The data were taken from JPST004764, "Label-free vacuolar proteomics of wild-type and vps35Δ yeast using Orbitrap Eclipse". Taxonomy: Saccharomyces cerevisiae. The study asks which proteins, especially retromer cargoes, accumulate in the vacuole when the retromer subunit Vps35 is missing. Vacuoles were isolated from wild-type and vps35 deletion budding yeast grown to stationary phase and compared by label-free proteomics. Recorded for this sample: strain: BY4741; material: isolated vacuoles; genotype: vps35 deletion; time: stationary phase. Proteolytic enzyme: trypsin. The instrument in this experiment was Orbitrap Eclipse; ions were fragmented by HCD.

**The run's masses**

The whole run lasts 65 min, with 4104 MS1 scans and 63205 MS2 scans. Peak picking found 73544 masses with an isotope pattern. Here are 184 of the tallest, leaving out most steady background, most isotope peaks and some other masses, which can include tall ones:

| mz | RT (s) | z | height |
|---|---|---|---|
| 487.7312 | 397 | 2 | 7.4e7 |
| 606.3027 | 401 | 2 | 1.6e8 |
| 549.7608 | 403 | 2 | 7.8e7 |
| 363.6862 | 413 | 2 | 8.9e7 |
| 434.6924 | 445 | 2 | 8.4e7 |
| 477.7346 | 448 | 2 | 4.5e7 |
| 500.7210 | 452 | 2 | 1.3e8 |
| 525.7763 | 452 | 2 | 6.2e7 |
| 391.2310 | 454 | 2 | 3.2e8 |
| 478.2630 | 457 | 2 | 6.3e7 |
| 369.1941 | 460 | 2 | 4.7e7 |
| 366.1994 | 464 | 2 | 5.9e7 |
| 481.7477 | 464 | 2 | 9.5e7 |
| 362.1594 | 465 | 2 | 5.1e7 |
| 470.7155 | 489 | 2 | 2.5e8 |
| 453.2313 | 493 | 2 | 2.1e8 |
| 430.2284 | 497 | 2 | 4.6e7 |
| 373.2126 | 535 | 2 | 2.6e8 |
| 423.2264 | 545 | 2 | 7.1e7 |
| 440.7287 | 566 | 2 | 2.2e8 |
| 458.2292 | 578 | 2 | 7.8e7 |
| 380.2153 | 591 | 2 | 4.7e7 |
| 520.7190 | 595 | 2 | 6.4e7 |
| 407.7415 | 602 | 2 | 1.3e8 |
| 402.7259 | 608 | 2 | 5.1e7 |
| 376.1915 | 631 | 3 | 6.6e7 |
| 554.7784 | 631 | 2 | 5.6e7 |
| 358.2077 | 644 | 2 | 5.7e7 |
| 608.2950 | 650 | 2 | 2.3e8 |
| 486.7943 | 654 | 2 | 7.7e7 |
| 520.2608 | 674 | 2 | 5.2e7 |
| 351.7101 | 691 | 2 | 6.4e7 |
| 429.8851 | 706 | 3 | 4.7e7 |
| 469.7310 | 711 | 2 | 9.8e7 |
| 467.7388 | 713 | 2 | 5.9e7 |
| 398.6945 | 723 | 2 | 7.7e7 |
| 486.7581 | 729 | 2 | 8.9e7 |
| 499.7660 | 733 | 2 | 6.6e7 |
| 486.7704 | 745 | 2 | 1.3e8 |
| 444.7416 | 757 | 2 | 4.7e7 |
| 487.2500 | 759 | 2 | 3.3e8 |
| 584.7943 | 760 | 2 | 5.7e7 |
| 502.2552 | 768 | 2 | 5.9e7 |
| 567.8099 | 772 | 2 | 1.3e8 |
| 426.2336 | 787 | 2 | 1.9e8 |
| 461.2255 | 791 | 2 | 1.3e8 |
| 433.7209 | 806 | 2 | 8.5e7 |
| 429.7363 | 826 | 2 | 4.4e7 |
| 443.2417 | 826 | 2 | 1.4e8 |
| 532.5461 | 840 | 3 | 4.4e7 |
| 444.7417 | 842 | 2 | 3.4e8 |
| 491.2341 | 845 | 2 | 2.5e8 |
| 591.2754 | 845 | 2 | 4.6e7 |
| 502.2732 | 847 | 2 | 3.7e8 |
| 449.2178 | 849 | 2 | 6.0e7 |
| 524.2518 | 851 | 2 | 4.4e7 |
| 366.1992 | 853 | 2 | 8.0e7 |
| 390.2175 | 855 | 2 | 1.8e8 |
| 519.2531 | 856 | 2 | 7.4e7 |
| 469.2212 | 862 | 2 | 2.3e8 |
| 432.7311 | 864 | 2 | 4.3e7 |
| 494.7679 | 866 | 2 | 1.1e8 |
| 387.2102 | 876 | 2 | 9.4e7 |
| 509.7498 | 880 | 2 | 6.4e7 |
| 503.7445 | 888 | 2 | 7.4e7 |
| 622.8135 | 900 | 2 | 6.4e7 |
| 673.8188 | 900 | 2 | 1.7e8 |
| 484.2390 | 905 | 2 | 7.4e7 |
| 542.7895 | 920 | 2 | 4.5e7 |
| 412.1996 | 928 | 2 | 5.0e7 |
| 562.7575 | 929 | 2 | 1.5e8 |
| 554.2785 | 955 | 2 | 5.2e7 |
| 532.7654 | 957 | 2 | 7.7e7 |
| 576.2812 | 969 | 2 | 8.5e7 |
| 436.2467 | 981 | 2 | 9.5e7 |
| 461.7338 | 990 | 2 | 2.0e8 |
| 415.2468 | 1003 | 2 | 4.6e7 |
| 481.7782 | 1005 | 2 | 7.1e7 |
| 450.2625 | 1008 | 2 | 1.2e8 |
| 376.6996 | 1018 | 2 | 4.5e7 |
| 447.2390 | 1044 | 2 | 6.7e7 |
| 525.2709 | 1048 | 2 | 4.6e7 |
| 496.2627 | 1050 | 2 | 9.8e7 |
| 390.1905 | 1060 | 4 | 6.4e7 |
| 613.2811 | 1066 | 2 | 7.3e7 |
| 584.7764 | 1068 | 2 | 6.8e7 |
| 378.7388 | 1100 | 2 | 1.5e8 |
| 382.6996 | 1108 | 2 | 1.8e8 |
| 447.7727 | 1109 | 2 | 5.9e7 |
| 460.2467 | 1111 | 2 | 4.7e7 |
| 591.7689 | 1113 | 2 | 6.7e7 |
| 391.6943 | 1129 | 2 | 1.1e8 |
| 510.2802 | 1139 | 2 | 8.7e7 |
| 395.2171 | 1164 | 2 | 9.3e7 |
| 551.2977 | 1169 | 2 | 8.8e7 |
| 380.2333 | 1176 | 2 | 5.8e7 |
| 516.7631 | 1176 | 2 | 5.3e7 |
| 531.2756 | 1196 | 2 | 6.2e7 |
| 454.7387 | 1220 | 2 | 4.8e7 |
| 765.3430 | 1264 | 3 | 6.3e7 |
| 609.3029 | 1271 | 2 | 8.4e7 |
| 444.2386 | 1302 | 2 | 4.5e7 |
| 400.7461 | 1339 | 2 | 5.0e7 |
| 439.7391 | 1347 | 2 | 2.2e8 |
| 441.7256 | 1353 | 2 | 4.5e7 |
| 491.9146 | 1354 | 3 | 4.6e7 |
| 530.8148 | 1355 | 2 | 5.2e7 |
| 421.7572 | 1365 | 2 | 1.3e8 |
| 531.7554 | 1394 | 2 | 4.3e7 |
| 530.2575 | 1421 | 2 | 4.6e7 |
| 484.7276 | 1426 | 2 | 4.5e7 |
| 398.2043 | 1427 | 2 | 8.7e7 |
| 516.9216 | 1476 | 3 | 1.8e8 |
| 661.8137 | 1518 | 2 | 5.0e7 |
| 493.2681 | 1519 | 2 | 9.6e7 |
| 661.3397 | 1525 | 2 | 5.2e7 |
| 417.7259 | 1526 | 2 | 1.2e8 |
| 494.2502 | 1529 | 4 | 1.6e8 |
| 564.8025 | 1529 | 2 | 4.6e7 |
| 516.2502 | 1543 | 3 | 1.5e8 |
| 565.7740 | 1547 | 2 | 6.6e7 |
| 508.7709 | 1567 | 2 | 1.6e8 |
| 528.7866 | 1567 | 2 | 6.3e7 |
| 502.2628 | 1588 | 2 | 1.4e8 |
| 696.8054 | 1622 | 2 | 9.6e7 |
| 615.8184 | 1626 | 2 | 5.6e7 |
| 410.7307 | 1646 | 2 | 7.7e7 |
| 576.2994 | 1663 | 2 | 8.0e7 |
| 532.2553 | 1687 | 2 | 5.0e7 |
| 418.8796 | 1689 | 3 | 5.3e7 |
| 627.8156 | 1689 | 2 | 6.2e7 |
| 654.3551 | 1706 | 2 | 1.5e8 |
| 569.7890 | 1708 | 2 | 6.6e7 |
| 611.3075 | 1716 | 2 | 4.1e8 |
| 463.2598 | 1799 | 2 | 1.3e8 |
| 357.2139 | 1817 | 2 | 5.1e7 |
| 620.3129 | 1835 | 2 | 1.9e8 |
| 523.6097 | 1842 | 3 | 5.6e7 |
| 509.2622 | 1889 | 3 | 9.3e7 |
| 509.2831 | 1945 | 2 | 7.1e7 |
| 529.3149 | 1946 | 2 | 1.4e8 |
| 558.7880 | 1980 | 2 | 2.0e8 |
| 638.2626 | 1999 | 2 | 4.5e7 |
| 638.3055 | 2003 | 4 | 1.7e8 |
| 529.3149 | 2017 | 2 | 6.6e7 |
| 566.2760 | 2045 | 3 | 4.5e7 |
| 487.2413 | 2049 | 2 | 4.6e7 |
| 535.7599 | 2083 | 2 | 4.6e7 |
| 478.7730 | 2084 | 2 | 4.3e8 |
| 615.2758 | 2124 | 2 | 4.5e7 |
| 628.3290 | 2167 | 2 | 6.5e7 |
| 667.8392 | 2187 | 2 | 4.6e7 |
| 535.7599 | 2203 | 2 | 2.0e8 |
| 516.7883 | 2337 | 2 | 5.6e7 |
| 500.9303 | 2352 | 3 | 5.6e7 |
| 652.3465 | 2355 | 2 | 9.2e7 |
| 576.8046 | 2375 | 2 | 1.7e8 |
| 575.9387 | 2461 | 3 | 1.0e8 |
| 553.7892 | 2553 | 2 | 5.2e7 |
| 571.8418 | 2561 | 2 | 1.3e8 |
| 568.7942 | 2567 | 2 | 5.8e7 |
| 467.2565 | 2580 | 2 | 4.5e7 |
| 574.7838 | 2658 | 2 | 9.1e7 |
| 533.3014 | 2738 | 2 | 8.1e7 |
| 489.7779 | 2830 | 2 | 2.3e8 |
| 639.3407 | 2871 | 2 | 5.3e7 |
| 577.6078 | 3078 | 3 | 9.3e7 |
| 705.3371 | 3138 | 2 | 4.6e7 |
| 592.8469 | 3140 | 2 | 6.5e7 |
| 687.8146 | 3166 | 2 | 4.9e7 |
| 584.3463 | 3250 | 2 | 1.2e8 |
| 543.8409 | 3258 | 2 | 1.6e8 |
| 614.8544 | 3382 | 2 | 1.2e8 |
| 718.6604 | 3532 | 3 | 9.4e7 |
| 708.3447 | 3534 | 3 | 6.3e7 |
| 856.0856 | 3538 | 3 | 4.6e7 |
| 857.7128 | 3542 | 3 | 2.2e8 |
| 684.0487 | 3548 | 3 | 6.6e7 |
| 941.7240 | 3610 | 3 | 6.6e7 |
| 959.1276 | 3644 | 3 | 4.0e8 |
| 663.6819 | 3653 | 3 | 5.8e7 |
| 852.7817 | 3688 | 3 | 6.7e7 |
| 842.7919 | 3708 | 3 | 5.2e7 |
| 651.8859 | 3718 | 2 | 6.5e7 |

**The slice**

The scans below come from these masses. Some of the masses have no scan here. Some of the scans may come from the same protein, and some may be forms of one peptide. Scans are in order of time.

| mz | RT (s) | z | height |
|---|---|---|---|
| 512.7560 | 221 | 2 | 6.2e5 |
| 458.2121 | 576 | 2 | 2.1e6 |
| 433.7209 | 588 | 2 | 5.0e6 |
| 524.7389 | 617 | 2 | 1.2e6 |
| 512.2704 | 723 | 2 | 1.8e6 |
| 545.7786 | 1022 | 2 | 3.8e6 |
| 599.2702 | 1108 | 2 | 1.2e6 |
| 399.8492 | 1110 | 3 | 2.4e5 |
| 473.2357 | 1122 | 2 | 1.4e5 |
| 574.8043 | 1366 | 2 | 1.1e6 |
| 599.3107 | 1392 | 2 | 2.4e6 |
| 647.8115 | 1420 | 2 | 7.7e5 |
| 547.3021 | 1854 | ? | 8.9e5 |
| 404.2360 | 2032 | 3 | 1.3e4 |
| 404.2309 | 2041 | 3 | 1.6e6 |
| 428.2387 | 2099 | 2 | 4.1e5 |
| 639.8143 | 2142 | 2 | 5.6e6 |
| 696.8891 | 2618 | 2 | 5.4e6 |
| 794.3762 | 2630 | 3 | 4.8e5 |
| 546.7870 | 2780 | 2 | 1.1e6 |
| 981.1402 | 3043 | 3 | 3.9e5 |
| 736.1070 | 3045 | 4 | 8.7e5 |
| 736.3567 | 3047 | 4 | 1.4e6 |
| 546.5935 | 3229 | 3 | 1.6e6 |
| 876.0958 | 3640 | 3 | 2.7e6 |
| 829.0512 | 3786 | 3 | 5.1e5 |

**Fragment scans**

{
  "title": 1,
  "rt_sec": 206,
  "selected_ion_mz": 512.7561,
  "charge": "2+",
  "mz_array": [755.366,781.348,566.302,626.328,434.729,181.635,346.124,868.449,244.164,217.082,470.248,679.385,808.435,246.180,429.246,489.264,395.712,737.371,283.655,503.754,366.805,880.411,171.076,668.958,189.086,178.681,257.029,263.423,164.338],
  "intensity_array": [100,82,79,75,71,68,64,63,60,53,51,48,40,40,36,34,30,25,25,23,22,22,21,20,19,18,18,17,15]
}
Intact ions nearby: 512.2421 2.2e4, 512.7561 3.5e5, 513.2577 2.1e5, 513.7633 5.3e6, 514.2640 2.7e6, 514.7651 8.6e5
Likeliest peptide: TDELHANPK [confident, 99%]
Peaks accounted for: 189.086 a2, 217.082 b2, 244.164 y2, 283.655 y5^2, 346.124 b3, 395.712 y7-H2O^2, 429.246 y4, 503.754 prec-H2O^2, 566.302 y5, 679.385 y6, 781.348 b7, 808.435 y7

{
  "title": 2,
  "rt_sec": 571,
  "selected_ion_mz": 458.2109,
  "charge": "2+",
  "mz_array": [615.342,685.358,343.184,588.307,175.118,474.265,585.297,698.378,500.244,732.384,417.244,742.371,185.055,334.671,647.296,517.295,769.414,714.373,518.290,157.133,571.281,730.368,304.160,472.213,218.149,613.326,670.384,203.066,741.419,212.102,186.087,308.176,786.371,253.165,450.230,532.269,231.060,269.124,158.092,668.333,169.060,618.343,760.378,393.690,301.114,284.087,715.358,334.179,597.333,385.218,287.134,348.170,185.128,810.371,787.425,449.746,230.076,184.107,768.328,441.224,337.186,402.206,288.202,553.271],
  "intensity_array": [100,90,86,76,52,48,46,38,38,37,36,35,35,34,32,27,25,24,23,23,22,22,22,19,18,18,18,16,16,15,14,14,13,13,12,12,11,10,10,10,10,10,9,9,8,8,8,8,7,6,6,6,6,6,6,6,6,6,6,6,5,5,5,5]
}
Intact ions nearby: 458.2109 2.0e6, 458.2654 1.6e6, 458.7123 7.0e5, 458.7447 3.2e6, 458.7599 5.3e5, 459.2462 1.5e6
Likeliest peptide: DDPNGIER [confident, 99%]
Peaks accounted for: 158.092 y1-NH3, 175.118 y1, 203.066 a2, 231.060 b2, 269.124 internal PNG, 287.134 y2-NH3, 304.160 y2, 334.179 y6-H2O^2, 334.671 y6-NH3^2, 343.184 y6^2, 417.244 y3, 474.265 y4, 571.281 y5-NH3, 588.307 y5, 668.333 y6-NH3, 685.358 y6

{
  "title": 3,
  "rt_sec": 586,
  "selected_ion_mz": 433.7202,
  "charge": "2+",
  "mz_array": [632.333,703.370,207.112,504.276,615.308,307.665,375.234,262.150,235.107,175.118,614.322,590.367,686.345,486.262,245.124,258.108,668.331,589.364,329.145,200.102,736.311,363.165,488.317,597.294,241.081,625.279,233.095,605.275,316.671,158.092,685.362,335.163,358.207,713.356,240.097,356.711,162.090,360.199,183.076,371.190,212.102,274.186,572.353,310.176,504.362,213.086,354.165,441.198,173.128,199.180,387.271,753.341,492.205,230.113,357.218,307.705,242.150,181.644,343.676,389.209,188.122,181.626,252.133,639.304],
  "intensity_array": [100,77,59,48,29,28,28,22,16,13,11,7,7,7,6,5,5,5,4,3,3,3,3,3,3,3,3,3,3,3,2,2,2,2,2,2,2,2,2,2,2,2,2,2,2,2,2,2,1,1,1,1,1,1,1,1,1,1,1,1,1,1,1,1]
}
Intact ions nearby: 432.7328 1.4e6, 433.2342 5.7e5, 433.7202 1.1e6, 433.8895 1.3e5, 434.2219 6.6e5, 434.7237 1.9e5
Likeliest peptide: YAQEISR [confident, 99%]
Peaks accounted for: 158.092 y1-NH3, 175.118 y1, 200.102 internal AQ, 207.112 a2, 230.113 internal QE-CO, 235.107 b2, 240.097 internal QE-H2O, 245.124 y2-NH3, 258.108 internal QE, 262.150 y2, 307.665 y5-H2O^2, 316.671 y5^2, 329.145 internal AQE, 343.676 y6-NH3^2, 358.207 y3-NH3, 363.165 b3, 371.190 internal QEI, 375.234 y3, 486.262 y4-H2O, 492.205 b4, 504.276 y4, 614.322 y5-H2O, 615.308 y5-NH3, 632.333 y5, 685.362 y6-H2O, 686.345 y6-NH3, 703.370 y6

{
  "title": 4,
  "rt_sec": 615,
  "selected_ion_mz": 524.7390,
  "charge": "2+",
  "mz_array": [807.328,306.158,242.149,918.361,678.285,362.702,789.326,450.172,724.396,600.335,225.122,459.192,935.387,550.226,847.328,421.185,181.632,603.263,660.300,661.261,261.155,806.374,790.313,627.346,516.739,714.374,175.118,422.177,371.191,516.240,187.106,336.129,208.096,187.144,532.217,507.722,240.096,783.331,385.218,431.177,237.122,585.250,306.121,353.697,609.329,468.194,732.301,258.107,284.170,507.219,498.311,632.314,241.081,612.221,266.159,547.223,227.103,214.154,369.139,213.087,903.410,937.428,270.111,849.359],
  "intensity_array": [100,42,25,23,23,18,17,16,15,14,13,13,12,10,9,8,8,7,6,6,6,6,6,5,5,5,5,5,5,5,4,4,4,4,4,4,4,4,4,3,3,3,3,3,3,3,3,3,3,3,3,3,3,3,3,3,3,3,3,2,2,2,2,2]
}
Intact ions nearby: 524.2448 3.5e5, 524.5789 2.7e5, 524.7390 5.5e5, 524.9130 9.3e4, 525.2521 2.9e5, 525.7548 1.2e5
Likeliest peptide: LQEQEDMR [confident, 99%]
Peaks accounted for: 175.118 y1, 214.154 a2, 225.122 b2-NH3, 240.096 internal QE-H2O, 242.149 b2, 258.107 internal QE, 306.158 y2, 371.191 b3, 421.185 y3, 459.192 y7-H2O^2, 468.194 y7^2, 532.217 y4-H2O, 550.226 y4, 661.261 y5-NH3, 678.285 y5, 807.328 y6, 918.361 y7-NH3, 935.387 y7

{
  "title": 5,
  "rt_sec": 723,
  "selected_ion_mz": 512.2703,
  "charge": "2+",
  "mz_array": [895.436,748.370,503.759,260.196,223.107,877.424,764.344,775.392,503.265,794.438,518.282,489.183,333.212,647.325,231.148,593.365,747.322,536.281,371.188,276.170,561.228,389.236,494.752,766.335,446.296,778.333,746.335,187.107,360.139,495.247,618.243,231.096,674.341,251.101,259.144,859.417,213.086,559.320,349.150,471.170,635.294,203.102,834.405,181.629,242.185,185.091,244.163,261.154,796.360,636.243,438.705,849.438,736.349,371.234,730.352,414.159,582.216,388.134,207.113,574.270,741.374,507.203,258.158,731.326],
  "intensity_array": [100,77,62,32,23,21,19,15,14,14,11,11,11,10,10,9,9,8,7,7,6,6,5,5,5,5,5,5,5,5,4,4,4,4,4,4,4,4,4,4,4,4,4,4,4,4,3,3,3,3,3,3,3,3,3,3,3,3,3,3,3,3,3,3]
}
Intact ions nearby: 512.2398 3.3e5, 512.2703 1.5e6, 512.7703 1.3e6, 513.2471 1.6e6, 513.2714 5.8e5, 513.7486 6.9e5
Likeliest peptide: KFTEEELK [confident, 99%]
Peaks accounted for: 203.102 internal TE-CO, 213.086 internal TE-H2O, 231.096 internal TE, 242.185 y2-H2O, 258.158 b2-H2O, 259.144 b2-NH3, 260.196 y2, 276.170 b2, 360.139 internal TEE, 371.234 y3-H2O, 388.134 internal EEE, 389.236 y3, 489.183 internal TEEE, 503.265 prec-H2O^2, 503.759 prec-NH3^2, 518.282 y4, 635.294 b5, 647.325 y5, 730.352 y6-H2O, 736.349 a6, 746.335 b6-H2O, 747.322 b6-NH3, 748.370 y6, 764.344 b6, 849.438 a7, 859.417 b7-H2O, 877.424 b7, 895.436 y7

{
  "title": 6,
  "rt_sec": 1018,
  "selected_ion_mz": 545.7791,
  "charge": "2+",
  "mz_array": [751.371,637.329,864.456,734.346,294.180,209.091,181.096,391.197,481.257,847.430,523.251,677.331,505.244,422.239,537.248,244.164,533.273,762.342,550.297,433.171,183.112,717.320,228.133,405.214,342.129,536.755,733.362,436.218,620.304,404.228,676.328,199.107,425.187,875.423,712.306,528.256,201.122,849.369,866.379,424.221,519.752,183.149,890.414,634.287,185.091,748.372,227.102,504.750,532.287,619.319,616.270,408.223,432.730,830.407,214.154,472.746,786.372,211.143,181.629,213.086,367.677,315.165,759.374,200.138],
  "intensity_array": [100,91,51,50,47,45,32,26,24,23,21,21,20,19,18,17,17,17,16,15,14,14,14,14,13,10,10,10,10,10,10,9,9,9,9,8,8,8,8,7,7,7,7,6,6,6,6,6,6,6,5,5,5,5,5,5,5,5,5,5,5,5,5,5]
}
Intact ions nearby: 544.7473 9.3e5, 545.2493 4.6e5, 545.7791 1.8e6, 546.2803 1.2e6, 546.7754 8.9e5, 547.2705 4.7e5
Likeliest peptide: EPLNSQQFK [confident, 99%]
Peaks accounted for: 183.149 internal PL-CO, 199.107 a2, 200.138 internal LN-CO, 209.091 b2-H2O, 211.143 internal PL, 227.102 b2, 228.133 internal LN, 294.180 y2, 315.165 internal LNS, 367.677 y6-NH3^2, 404.228 y3-H2O, 405.214 y3-NH3, 422.239 y3, 424.221 y7-NH3^2, 432.730 y7^2, 436.218 b4-H2O, 472.746 y8-NH3^2, 481.257 y8^2, 523.251 b5-H2O, 532.287 y4-H2O, 533.273 y4-NH3, 550.297 y4, 619.319 y5-H2O, 620.304 y5-NH3, 637.329 y5, 733.362 y6-H2O, 734.346 y6-NH3, 751.371 y6, 847.430 y7-NH3, 864.456 y7

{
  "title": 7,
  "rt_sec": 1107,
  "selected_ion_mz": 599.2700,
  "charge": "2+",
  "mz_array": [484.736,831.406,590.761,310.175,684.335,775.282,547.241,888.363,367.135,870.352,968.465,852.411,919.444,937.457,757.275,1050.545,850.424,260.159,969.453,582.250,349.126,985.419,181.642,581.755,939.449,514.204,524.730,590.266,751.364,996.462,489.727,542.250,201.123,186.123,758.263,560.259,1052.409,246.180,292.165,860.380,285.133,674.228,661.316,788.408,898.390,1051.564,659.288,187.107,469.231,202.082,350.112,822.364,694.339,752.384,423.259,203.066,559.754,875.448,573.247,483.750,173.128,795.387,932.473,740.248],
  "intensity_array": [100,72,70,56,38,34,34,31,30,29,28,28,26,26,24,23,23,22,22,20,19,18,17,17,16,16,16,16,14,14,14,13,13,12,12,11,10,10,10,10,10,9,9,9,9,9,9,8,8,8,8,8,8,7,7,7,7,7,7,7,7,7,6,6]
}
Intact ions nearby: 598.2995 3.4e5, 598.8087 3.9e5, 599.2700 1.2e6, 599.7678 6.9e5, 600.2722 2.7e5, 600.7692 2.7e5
Likeliest peptide: NDHFC(cam)TLYK [confident, 99%]
Peaks accounted for: 202.082 a2, 285.133 internal HF, 292.165 y2-H2O, 310.175 y2, 349.126 b3-H2O, 350.112 b3-NH3, 367.135 b3, 423.259 y3, 484.736 y7^2, 514.204 b4, 542.250 y8^2, 590.266 prec-H2O^2, 590.761 prec-NH3^2, 674.228 b5, 684.335 y5, 757.275 b6-H2O, 775.282 b6, 831.406 y6, 870.352 b7-H2O, 888.363 b7, 968.465 y7

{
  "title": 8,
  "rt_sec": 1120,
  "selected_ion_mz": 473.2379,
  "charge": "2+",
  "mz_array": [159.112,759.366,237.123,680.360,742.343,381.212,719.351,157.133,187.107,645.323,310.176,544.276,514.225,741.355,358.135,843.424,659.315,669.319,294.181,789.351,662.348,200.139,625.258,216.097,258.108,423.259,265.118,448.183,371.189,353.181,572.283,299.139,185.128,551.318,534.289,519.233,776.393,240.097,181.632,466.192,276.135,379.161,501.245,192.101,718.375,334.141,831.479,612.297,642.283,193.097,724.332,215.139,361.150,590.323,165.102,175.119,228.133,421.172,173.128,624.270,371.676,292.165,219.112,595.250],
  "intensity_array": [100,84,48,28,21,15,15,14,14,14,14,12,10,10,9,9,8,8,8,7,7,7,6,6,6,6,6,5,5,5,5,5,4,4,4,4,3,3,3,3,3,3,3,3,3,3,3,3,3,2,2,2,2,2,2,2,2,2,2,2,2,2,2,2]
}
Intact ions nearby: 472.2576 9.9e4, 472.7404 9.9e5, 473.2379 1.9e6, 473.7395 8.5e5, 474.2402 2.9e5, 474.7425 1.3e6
Likeliest peptide: SVNTYSFK [confident, 99%]
Peaks accounted for: 159.112 a2, 187.107 b2, 216.097 internal NT, 237.123 internal TY-CO, 265.118 internal TY, 294.181 y2, 361.150 internal NTY-H2O, 371.676 y6-NH3^2, 379.161 internal NTY, 381.212 y3, 466.192 internal NTYS, 544.276 y4, 645.323 y5, 741.355 y6-H2O, 742.343 y6-NH3, 759.366 y6

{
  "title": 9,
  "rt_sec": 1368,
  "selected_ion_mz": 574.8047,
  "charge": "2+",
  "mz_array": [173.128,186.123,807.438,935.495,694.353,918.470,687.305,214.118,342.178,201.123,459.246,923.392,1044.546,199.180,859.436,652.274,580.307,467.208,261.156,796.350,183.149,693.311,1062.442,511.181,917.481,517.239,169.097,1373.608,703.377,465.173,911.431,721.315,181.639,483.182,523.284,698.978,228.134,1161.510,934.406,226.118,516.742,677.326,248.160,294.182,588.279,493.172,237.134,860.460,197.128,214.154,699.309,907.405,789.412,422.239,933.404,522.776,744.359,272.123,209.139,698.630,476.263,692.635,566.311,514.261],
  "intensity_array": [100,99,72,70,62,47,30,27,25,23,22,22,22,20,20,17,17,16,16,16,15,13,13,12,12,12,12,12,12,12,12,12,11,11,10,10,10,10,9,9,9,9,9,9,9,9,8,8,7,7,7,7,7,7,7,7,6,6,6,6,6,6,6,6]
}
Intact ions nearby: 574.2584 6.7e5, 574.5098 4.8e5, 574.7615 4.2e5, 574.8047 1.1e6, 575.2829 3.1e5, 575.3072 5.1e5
Likeliest peptide: NVQINGTQFK [confident, 99%]
Peaks accounted for: 186.123 a2, 214.118 b2, 228.134 internal VQ, 294.182 y2, 342.178 b3, 422.239 y3, 459.246 y8-H2O^2, 523.284 y4, 580.307 y5, 677.326 y6-NH3, 694.353 y6, 807.438 y7, 917.481 y8-H2O, 918.470 y8-NH3, 935.495 y8

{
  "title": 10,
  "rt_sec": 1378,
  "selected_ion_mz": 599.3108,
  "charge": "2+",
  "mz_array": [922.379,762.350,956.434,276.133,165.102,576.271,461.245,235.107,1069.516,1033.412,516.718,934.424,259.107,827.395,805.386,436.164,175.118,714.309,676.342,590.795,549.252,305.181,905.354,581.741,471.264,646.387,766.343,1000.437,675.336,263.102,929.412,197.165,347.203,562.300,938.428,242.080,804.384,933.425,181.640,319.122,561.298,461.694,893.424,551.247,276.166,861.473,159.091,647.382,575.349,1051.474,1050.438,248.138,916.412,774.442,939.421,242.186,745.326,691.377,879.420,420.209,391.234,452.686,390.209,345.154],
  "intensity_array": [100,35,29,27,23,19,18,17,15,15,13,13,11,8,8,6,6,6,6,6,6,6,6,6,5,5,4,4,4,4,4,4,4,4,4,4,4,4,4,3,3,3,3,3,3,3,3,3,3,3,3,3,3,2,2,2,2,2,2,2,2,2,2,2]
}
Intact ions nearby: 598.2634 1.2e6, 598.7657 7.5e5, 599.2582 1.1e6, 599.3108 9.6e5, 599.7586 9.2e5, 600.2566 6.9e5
Likeliest peptide: KIELYMDSAK [confident, 99%]
Peaks accounted for: 242.186 b2, 305.181 y3, 420.209 y4, 551.247 y5, 590.795 prec-NH3^2, 647.382 b5, 714.309 y6, 827.395 y7, 938.428 y8-H2O, 939.421 y8-NH3, 956.434 y8, 1069.516 y9

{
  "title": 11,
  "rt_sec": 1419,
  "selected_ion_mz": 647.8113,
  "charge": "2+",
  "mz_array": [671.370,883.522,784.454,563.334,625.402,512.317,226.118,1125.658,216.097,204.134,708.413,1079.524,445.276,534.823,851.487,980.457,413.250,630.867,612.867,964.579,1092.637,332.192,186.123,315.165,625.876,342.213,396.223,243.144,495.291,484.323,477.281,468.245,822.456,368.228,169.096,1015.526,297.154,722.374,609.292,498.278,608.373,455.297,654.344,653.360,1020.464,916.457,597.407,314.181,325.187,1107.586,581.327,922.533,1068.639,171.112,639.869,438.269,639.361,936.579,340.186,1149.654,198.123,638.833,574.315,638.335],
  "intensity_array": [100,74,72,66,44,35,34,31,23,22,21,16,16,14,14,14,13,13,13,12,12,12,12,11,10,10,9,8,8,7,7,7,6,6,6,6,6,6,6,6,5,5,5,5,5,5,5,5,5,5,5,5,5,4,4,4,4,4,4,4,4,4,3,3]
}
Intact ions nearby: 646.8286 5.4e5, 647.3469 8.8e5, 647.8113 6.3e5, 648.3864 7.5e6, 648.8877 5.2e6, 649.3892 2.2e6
Likeliest peptide: SQVEELSEM(ox)VK [probable, 90%]
Peaks accounted for: 216.097 b2, 297.154 b3-H2O, 315.165 b3, 609.292 y5, 722.374 y6, 916.457 y8-CH4SO, 980.457 y8, 1015.526 y9-CH4SO, 1079.524 y9

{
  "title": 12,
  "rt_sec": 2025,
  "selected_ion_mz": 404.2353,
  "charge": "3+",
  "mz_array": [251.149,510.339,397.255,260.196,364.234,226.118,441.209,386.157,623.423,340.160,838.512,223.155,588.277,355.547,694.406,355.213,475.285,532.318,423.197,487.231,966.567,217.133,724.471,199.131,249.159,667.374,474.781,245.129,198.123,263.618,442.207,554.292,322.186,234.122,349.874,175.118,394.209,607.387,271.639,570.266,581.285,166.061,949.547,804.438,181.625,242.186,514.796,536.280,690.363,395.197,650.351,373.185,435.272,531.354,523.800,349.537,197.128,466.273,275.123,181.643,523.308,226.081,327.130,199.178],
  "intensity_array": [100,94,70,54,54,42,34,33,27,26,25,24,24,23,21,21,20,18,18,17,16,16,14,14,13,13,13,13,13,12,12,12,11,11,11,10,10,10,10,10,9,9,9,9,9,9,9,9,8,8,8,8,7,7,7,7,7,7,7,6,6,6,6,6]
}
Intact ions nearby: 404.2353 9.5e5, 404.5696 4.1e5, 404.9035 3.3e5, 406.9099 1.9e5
Likeliest peptide: FPQNTLLHLK [confident, 99%]
Peaks accounted for: 198.123 internal PQ-CO, 199.131 y3^2, 217.133 a2, 223.155 internal LH-CO, 226.118 internal PQ, 242.186 y2-H2O, 245.129 b2, 251.149 internal LH, 260.196 y2, 340.160 internal PQN, 355.213 y9^3, 355.547 y9^3 M+1, 364.234 internal LLH, 373.185 b3, 397.255 y3, 441.209 internal PQNT, 474.781 y8-H2O^2, 487.231 b4, 510.339 y4, 523.308 y9-H2O^2, 532.318 y9^2, 554.292 internal PQNTL, 570.266 b5-H2O, 588.277 b5, 623.423 y5, 667.374 internal PQNTLL, 724.471 y6, 838.512 y7, 949.547 y8-NH3, 966.567 y8

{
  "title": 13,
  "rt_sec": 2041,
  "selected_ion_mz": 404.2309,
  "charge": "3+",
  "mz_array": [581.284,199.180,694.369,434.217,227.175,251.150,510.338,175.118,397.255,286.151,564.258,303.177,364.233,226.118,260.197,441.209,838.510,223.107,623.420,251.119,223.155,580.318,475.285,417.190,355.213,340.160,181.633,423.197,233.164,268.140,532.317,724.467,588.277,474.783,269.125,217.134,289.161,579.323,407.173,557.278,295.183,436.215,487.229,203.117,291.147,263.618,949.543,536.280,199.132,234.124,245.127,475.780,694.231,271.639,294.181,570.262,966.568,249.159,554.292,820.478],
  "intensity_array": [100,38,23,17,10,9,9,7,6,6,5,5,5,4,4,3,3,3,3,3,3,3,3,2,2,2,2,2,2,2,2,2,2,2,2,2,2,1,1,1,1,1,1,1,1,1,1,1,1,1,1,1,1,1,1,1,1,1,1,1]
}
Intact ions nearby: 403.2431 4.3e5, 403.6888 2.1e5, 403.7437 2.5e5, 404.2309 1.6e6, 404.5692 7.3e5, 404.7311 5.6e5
The same precursor as scan 12 and at about the same time. Recurring here: scan 12's y3^2, y4, y5, y6, y7, y8, y9^2 and y9^3.
Likeliest peptide: FPQNTLLHLK [probable, 90%]
Peaks accounted for: 199.132 y3^2, 217.134 a2, 245.127 b2, 260.197 y2, 355.213 y9^3, 397.255 y3, 474.783 y8-H2O^2, 487.229 b4, 510.338 y4, 532.317 y9^2, 570.262 b5-H2O, 588.277 b5, 623.420 y5, 724.467 y6, 838.510 y7, 949.543 y8-NH3, 966.568 y8

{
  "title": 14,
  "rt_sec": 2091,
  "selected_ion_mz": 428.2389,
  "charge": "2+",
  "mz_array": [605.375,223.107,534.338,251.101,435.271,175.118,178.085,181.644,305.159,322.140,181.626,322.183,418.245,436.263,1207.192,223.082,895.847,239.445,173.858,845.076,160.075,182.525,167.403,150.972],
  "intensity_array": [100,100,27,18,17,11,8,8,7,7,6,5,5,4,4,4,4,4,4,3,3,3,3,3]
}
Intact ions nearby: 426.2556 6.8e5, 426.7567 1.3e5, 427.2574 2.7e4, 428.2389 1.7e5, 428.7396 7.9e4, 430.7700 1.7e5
Likeliest peptide: SYAVLFR [confident, 99%]
Peaks accounted for: 175.118 y1, 223.107 a2, 251.101 b2, 305.159 y2-NH3, 322.140 b3, 322.183 y2, 418.245 y3-NH3, 435.271 y3, 534.338 y4, 605.375 y5

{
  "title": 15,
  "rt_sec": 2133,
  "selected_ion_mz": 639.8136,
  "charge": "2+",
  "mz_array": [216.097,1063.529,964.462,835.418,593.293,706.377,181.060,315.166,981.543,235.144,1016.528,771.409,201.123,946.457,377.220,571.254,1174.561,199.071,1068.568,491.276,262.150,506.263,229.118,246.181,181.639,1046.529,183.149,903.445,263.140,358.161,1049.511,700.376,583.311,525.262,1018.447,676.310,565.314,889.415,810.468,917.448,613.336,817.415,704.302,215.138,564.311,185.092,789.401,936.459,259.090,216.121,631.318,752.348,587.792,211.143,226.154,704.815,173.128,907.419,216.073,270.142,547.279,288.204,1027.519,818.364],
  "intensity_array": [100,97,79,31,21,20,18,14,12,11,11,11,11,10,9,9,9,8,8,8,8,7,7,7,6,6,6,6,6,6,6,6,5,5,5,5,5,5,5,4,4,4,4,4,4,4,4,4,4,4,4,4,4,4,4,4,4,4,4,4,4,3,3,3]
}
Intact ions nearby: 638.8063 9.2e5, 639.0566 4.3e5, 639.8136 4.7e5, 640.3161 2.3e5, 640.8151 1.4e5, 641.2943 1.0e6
Relative to scan 11, the neutral mass is about 16.00 Da lighter. Recurring here: scan 11's b2 and b3. Shifted by that mass: scan 11's y5 to 593.293, y6 to 706.377, y8 to 964.462, y9 to 1063.529.
Likeliest peptide: SQVEELSEMVK [confident, 99%]
Peaks accounted for: 173.128 internal LS-CO, 199.071 b2-NH3, 201.123 internal LS, 216.097 b2, 229.118 internal VE, 246.181 y2, 259.090 internal EE, 315.166 b3, 358.161 internal VEE, 377.220 y3, 506.263 y4, 593.293 y5, 706.377 y6, 817.415 y7-H2O, 835.418 y7, 946.457 y8-H2O, 964.462 y8, 1063.529 y9, 1174.561 y10-NH3

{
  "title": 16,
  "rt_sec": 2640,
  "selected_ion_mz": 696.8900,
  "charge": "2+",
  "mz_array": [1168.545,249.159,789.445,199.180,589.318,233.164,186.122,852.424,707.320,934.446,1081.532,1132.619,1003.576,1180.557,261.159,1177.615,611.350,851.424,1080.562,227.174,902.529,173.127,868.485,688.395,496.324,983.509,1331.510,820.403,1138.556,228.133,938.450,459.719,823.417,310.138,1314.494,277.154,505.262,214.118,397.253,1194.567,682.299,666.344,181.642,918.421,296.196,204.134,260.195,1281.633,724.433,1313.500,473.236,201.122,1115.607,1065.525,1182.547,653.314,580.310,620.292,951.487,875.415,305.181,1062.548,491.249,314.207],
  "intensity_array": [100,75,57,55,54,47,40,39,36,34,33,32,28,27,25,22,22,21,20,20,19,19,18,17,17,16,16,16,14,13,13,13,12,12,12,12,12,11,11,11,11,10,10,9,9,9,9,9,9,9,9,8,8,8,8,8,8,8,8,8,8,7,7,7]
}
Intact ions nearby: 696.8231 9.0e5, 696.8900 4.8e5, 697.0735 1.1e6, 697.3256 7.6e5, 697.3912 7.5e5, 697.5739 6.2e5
Likeliest peptide: LFETITVNSGAIK [confident, 99%]
Peaks accounted for: 233.164 a2, 260.195 y2, 261.159 b2, 314.207 y3-NH3, 473.236 b4-H2O, 491.249 b4, 688.395 y7, 789.445 y8, 902.529 y9, 1003.576 y10, 1062.548 b10, 1132.619 y11
Likely also present: YLGGENDNDLDHYTPPDGSLDVHLK (4+), giving 277.154 b2, 397.253 y3, 496.324 y4, 611.350 y5, 724.433 y6, 868.485 y8, 983.509 y9, 1080.562 y10, 1177.615 y11

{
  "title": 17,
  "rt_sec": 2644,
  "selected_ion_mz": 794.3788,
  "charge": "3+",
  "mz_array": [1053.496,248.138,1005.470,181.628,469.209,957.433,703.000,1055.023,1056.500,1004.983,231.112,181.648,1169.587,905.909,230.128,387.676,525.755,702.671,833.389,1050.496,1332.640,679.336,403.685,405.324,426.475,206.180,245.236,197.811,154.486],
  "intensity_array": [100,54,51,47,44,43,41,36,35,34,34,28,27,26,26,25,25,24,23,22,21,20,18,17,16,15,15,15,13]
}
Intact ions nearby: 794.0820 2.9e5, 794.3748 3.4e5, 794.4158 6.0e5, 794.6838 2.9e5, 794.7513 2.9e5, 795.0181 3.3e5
Likeliest peptide: QFPPGEQQHYIVYDMGSGSIK [probable, 90%]
Peaks accounted for: 248.138 a2, 679.336 y7, 702.671 y19^3, 703.000 y19^3 M+1, 957.433 y9, 1004.983 y18^2, 1053.496 y19^2, 1056.500 y10, 1169.587 y11, 1332.640 y12

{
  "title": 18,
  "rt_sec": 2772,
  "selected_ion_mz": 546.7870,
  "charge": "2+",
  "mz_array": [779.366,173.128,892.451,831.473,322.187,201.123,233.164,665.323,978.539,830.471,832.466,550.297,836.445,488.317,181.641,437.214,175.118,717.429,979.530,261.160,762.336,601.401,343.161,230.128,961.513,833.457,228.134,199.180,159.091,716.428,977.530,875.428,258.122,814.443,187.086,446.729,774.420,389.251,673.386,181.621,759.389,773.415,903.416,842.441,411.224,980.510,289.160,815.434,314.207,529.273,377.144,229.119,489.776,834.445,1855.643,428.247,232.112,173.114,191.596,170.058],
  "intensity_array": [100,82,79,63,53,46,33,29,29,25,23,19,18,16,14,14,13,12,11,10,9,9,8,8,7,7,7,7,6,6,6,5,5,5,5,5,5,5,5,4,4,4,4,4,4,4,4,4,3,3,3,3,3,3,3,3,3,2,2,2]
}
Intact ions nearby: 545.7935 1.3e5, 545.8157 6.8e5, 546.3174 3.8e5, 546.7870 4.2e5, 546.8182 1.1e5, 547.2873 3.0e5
Likeliest peptide: SLINDIDFR [confident, 99%]
Peaks accounted for: 173.128 a2, 175.118 y1, 201.123 b2, 228.134 internal IN, 229.119 internal DI, 314.207 b3, 322.187 y2, 343.161 internal IND, 411.224 b4-NH3, 428.247 b4, 437.214 y3, 446.729 y7^2, 550.297 y4, 665.323 y5, 762.336 y6-NH3, 779.366 y6, 875.428 y7-NH3, 892.451 y7

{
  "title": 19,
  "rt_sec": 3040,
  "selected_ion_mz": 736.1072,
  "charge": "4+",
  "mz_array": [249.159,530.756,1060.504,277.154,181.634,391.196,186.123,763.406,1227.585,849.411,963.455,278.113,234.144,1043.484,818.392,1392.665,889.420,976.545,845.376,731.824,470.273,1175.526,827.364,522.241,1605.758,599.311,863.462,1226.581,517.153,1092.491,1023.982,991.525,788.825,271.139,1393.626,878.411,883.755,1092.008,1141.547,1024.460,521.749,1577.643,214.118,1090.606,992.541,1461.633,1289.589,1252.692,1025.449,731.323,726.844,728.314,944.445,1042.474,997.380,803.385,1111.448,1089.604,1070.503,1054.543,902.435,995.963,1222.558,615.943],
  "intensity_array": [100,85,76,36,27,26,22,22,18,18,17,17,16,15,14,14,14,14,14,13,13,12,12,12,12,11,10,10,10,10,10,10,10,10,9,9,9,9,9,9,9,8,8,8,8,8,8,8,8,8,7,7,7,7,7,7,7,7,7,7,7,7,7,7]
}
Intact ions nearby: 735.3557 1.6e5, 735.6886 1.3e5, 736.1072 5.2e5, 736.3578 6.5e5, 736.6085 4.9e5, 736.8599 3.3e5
Likeliest peptide: LYNVGIVHGWIIDGDNDPNSYEHVSK [confident, 99%]
Peaks accounted for: 186.123 internal NV-CO, 214.118 internal NV, 234.144 y2, 249.159 a2, 271.139 internal NVG, 277.154 b2, 278.113 internal YN, 391.196 b3, 470.273 y4, 521.749 y9-H2O^2, 522.241 y9-NH3^2, 530.756 y9^2, 599.311 y5, 731.323 y13^2, 731.824 y13^2 M+1, 788.825 y14^2, 845.376 y15^2, 849.411 y7, 963.455 y8, 1043.484 y9-NH3, 1060.504 y9, 1092.008 y19^2, 1141.547 y20^2, 1175.526 y10, 1226.581 y22^2, 1227.585 b22-H2O^2, 1252.692 b11, 1289.589 y11, 1461.633 y13

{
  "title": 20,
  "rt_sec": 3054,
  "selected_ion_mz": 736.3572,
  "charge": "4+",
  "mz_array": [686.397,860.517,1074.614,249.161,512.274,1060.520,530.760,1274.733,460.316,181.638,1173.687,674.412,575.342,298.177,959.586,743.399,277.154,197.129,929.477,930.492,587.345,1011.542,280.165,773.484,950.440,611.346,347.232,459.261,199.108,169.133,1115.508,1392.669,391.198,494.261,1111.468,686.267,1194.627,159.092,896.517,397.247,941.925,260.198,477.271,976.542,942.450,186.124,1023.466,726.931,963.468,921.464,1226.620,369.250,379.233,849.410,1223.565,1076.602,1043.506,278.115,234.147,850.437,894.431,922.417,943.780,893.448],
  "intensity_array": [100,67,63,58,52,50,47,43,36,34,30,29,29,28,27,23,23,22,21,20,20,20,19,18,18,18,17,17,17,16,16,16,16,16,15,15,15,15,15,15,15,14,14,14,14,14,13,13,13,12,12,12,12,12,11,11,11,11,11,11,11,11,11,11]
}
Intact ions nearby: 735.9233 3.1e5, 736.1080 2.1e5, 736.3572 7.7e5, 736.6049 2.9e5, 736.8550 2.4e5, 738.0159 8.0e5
Likeliest peptide: LYNVGIVHGWIIDGDNDPNSYEHVSK via the M+1 peak [probable, 90%]
Peaks accounted for: 159.092 Imm-W, 234.147 y2, 249.161 a2, 277.154 b2, 391.198 b3, 477.271 b9^2, 530.760 y9^2, 849.410 y7, 896.517 b8, 963.468 y8, 1023.466 y18^2, 1043.506 y9-NH3, 1060.520 y9

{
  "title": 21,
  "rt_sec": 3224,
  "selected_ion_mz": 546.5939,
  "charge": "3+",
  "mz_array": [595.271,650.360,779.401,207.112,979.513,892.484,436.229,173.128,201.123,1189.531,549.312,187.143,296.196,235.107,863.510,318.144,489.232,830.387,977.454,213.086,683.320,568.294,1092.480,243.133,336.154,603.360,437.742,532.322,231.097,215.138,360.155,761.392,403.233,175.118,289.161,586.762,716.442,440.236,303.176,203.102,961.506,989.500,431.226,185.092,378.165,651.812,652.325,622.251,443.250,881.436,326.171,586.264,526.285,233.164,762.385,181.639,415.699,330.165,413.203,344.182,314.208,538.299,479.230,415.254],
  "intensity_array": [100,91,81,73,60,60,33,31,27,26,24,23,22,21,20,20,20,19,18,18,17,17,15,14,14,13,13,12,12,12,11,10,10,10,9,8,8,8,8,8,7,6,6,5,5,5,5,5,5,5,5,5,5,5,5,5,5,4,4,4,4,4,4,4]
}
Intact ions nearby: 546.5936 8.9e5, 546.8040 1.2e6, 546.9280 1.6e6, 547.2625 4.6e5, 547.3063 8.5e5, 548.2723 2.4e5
Likeliest peptide: SFTIPDFFDQHQR [confident, 99%]
Peaks accounted for: 175.118 y1, 207.112 a2, 235.107 b2, 303.176 y2, 318.144 b3-H2O, 326.171 internal IPD, 336.154 b3, 360.155 internal PDF, 415.699 y6^2, 431.226 b4-H2O, 440.236 y3, 489.232 y7^2, 568.294 y4, 586.264 y9-H2O^2, 586.762 y9-NH3^2, 595.271 y9^2, 622.251 internal PDFFD, 651.812 y10^2, 683.320 y5, 830.387 y6, 977.454 y7, 1092.480 y8, 1189.531 y9

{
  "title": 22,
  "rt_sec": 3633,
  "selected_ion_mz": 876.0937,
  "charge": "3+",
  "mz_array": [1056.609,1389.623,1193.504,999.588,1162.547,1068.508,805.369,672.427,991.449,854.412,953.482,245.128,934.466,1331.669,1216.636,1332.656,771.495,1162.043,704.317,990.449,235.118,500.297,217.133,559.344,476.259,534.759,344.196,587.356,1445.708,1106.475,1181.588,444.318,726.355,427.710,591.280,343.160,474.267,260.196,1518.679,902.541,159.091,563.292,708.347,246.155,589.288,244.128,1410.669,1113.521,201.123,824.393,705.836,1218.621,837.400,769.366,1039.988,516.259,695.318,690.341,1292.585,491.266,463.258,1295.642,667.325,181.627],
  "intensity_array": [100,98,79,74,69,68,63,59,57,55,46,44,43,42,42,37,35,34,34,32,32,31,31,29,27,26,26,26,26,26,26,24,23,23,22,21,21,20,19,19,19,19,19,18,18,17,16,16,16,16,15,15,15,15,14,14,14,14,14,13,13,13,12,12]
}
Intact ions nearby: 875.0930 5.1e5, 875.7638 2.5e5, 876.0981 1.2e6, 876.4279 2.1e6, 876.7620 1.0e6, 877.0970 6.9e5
Likeliest peptide: PHLQSYQVDLNDC(cam)GPMVLDALLK [probable, 90%]
Peaks accounted for: 235.118 b2, 260.196 y2, 343.160 internal QVD, 344.196 internal MVL, 427.710 b7^2, 444.318 y4, 476.259 b4, 500.297 y9^2, 534.759 b9^2, 559.344 y5, 563.292 b5, 672.427 y6, 705.836 b12^2, 708.347 b6-H2O, 726.355 b6, 771.495 y7, 854.412 b7, 902.541 y8, 953.482 b8, 999.588 y9, 1056.609 y10, 1068.508 b9, 1181.588 b10, 1216.636 y11, 1295.642 b11, 1331.669 y12, 1410.669 b12, 1445.708 y13

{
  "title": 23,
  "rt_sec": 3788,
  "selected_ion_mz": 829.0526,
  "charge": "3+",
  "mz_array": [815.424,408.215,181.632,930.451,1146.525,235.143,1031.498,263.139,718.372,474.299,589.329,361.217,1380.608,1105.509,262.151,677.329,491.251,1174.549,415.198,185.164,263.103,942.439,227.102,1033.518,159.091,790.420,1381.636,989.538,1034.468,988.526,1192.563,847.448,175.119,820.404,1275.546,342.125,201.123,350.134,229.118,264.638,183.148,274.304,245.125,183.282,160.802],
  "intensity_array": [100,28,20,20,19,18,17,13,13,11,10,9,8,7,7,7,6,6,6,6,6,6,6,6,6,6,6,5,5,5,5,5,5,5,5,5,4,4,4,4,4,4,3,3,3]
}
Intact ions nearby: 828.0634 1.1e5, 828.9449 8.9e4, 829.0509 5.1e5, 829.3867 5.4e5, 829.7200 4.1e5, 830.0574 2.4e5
Likeliest peptide: VYLDWLEDASFDTDPEDIVSR [confident, 99%]
Peaks accounted for: 159.091 Imm-W, 175.119 y1, 201.123 internal LD-CO, 227.102 internal PE, 229.118 internal LD, 235.143 a2, 245.125 b2-H2O, 262.151 y2, 263.103 internal FD, 263.139 b2, 350.134 internal SFD, 361.217 y3, 408.215 y7^2, 415.198 internal LDW, 474.299 y4, 491.251 b4, 589.329 y5, 677.329 b5, 718.372 y6, 815.424 y7, 930.451 y8, 1031.498 y9, 1105.509 b9, 1146.525 y10, 1174.549 b10-H2O

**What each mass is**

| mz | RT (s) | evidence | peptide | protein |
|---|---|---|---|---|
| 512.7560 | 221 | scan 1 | TDELHANPK | LHS1 |
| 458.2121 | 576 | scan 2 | DDPNGIER | LHS1 |
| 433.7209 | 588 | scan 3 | YAQEISR | YGL082W |
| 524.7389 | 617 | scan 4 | LQEQEDMR | YGL082W |
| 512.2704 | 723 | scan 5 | KFTEEELK | YPL225W |
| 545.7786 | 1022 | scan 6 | EPLNSQQFK | LHS1 |
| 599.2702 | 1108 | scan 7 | NDHFC(cam)TLYK | YGL082W |
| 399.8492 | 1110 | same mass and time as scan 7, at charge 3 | NDHFC(cam)TLYK | YGL082W |
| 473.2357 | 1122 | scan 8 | SVNTYSFK | LHS1 |
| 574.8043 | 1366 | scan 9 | NVQINGTQFK | YGL082W |
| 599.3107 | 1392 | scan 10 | KIELYMDSAK | LHS1 |
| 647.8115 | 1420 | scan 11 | SQVEELSEM(ox)VK | LHS1 |
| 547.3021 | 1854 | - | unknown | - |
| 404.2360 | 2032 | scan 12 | FPQNTLLHLK | LHS1 |
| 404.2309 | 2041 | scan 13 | FPQNTLLHLK | LHS1 |
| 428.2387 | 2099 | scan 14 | SYAVLFR | YGL082W |
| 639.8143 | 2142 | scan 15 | SQVEELSEMVK | LHS1 |
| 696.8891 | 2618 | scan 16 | LFETITVNSGAIK | LHS1 |
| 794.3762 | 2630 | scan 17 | QFPPGEQQHYIVYDMGSGSIK | LHS1 |
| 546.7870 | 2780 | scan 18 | SLINDIDFR | LHS1 |
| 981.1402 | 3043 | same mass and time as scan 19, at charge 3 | LYNVGIVHGWIIDGDNDPNSYEHVSK | YGL082W |
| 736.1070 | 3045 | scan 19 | LYNVGIVHGWIIDGDNDPNSYEHVSK | YGL082W |
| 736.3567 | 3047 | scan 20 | LYNVGIVHGWIIDGDNDPNSYEHVSK via the M+1 peak | YGL082W |
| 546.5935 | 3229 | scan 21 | SFTIPDFFDQHQR | LHS1 |
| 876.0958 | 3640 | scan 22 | PHLQSYQVDLNDC(cam)GPMVLDALLK | SDH2 |
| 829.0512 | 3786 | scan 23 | VYLDWLEDASFDTDPEDIVSR | LHS1 |

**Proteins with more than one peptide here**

- Scans 1, 2, 6, 8, 10, 11, 12, 13, 15, 16, 17, 18, 21 and 23: 12 peptides of Heat shock protein 70 homolog LHS1 (LHS1, P36016). These scans cover residues 70-77, 90-99, 177-189, 224-244, 299-307, 335-343, 448-455, 500-512, 633-664 and 674-692 of its 881 residues.
- Scans 3, 4, 7, 9, 14, 19 and 20: 6 peptides of Uncharacterized protein YGL082W (YGL082W, P53155). These scans cover residues 9-18, 46-52, 119-144, 207-222 and 319-326 of its 381 residues.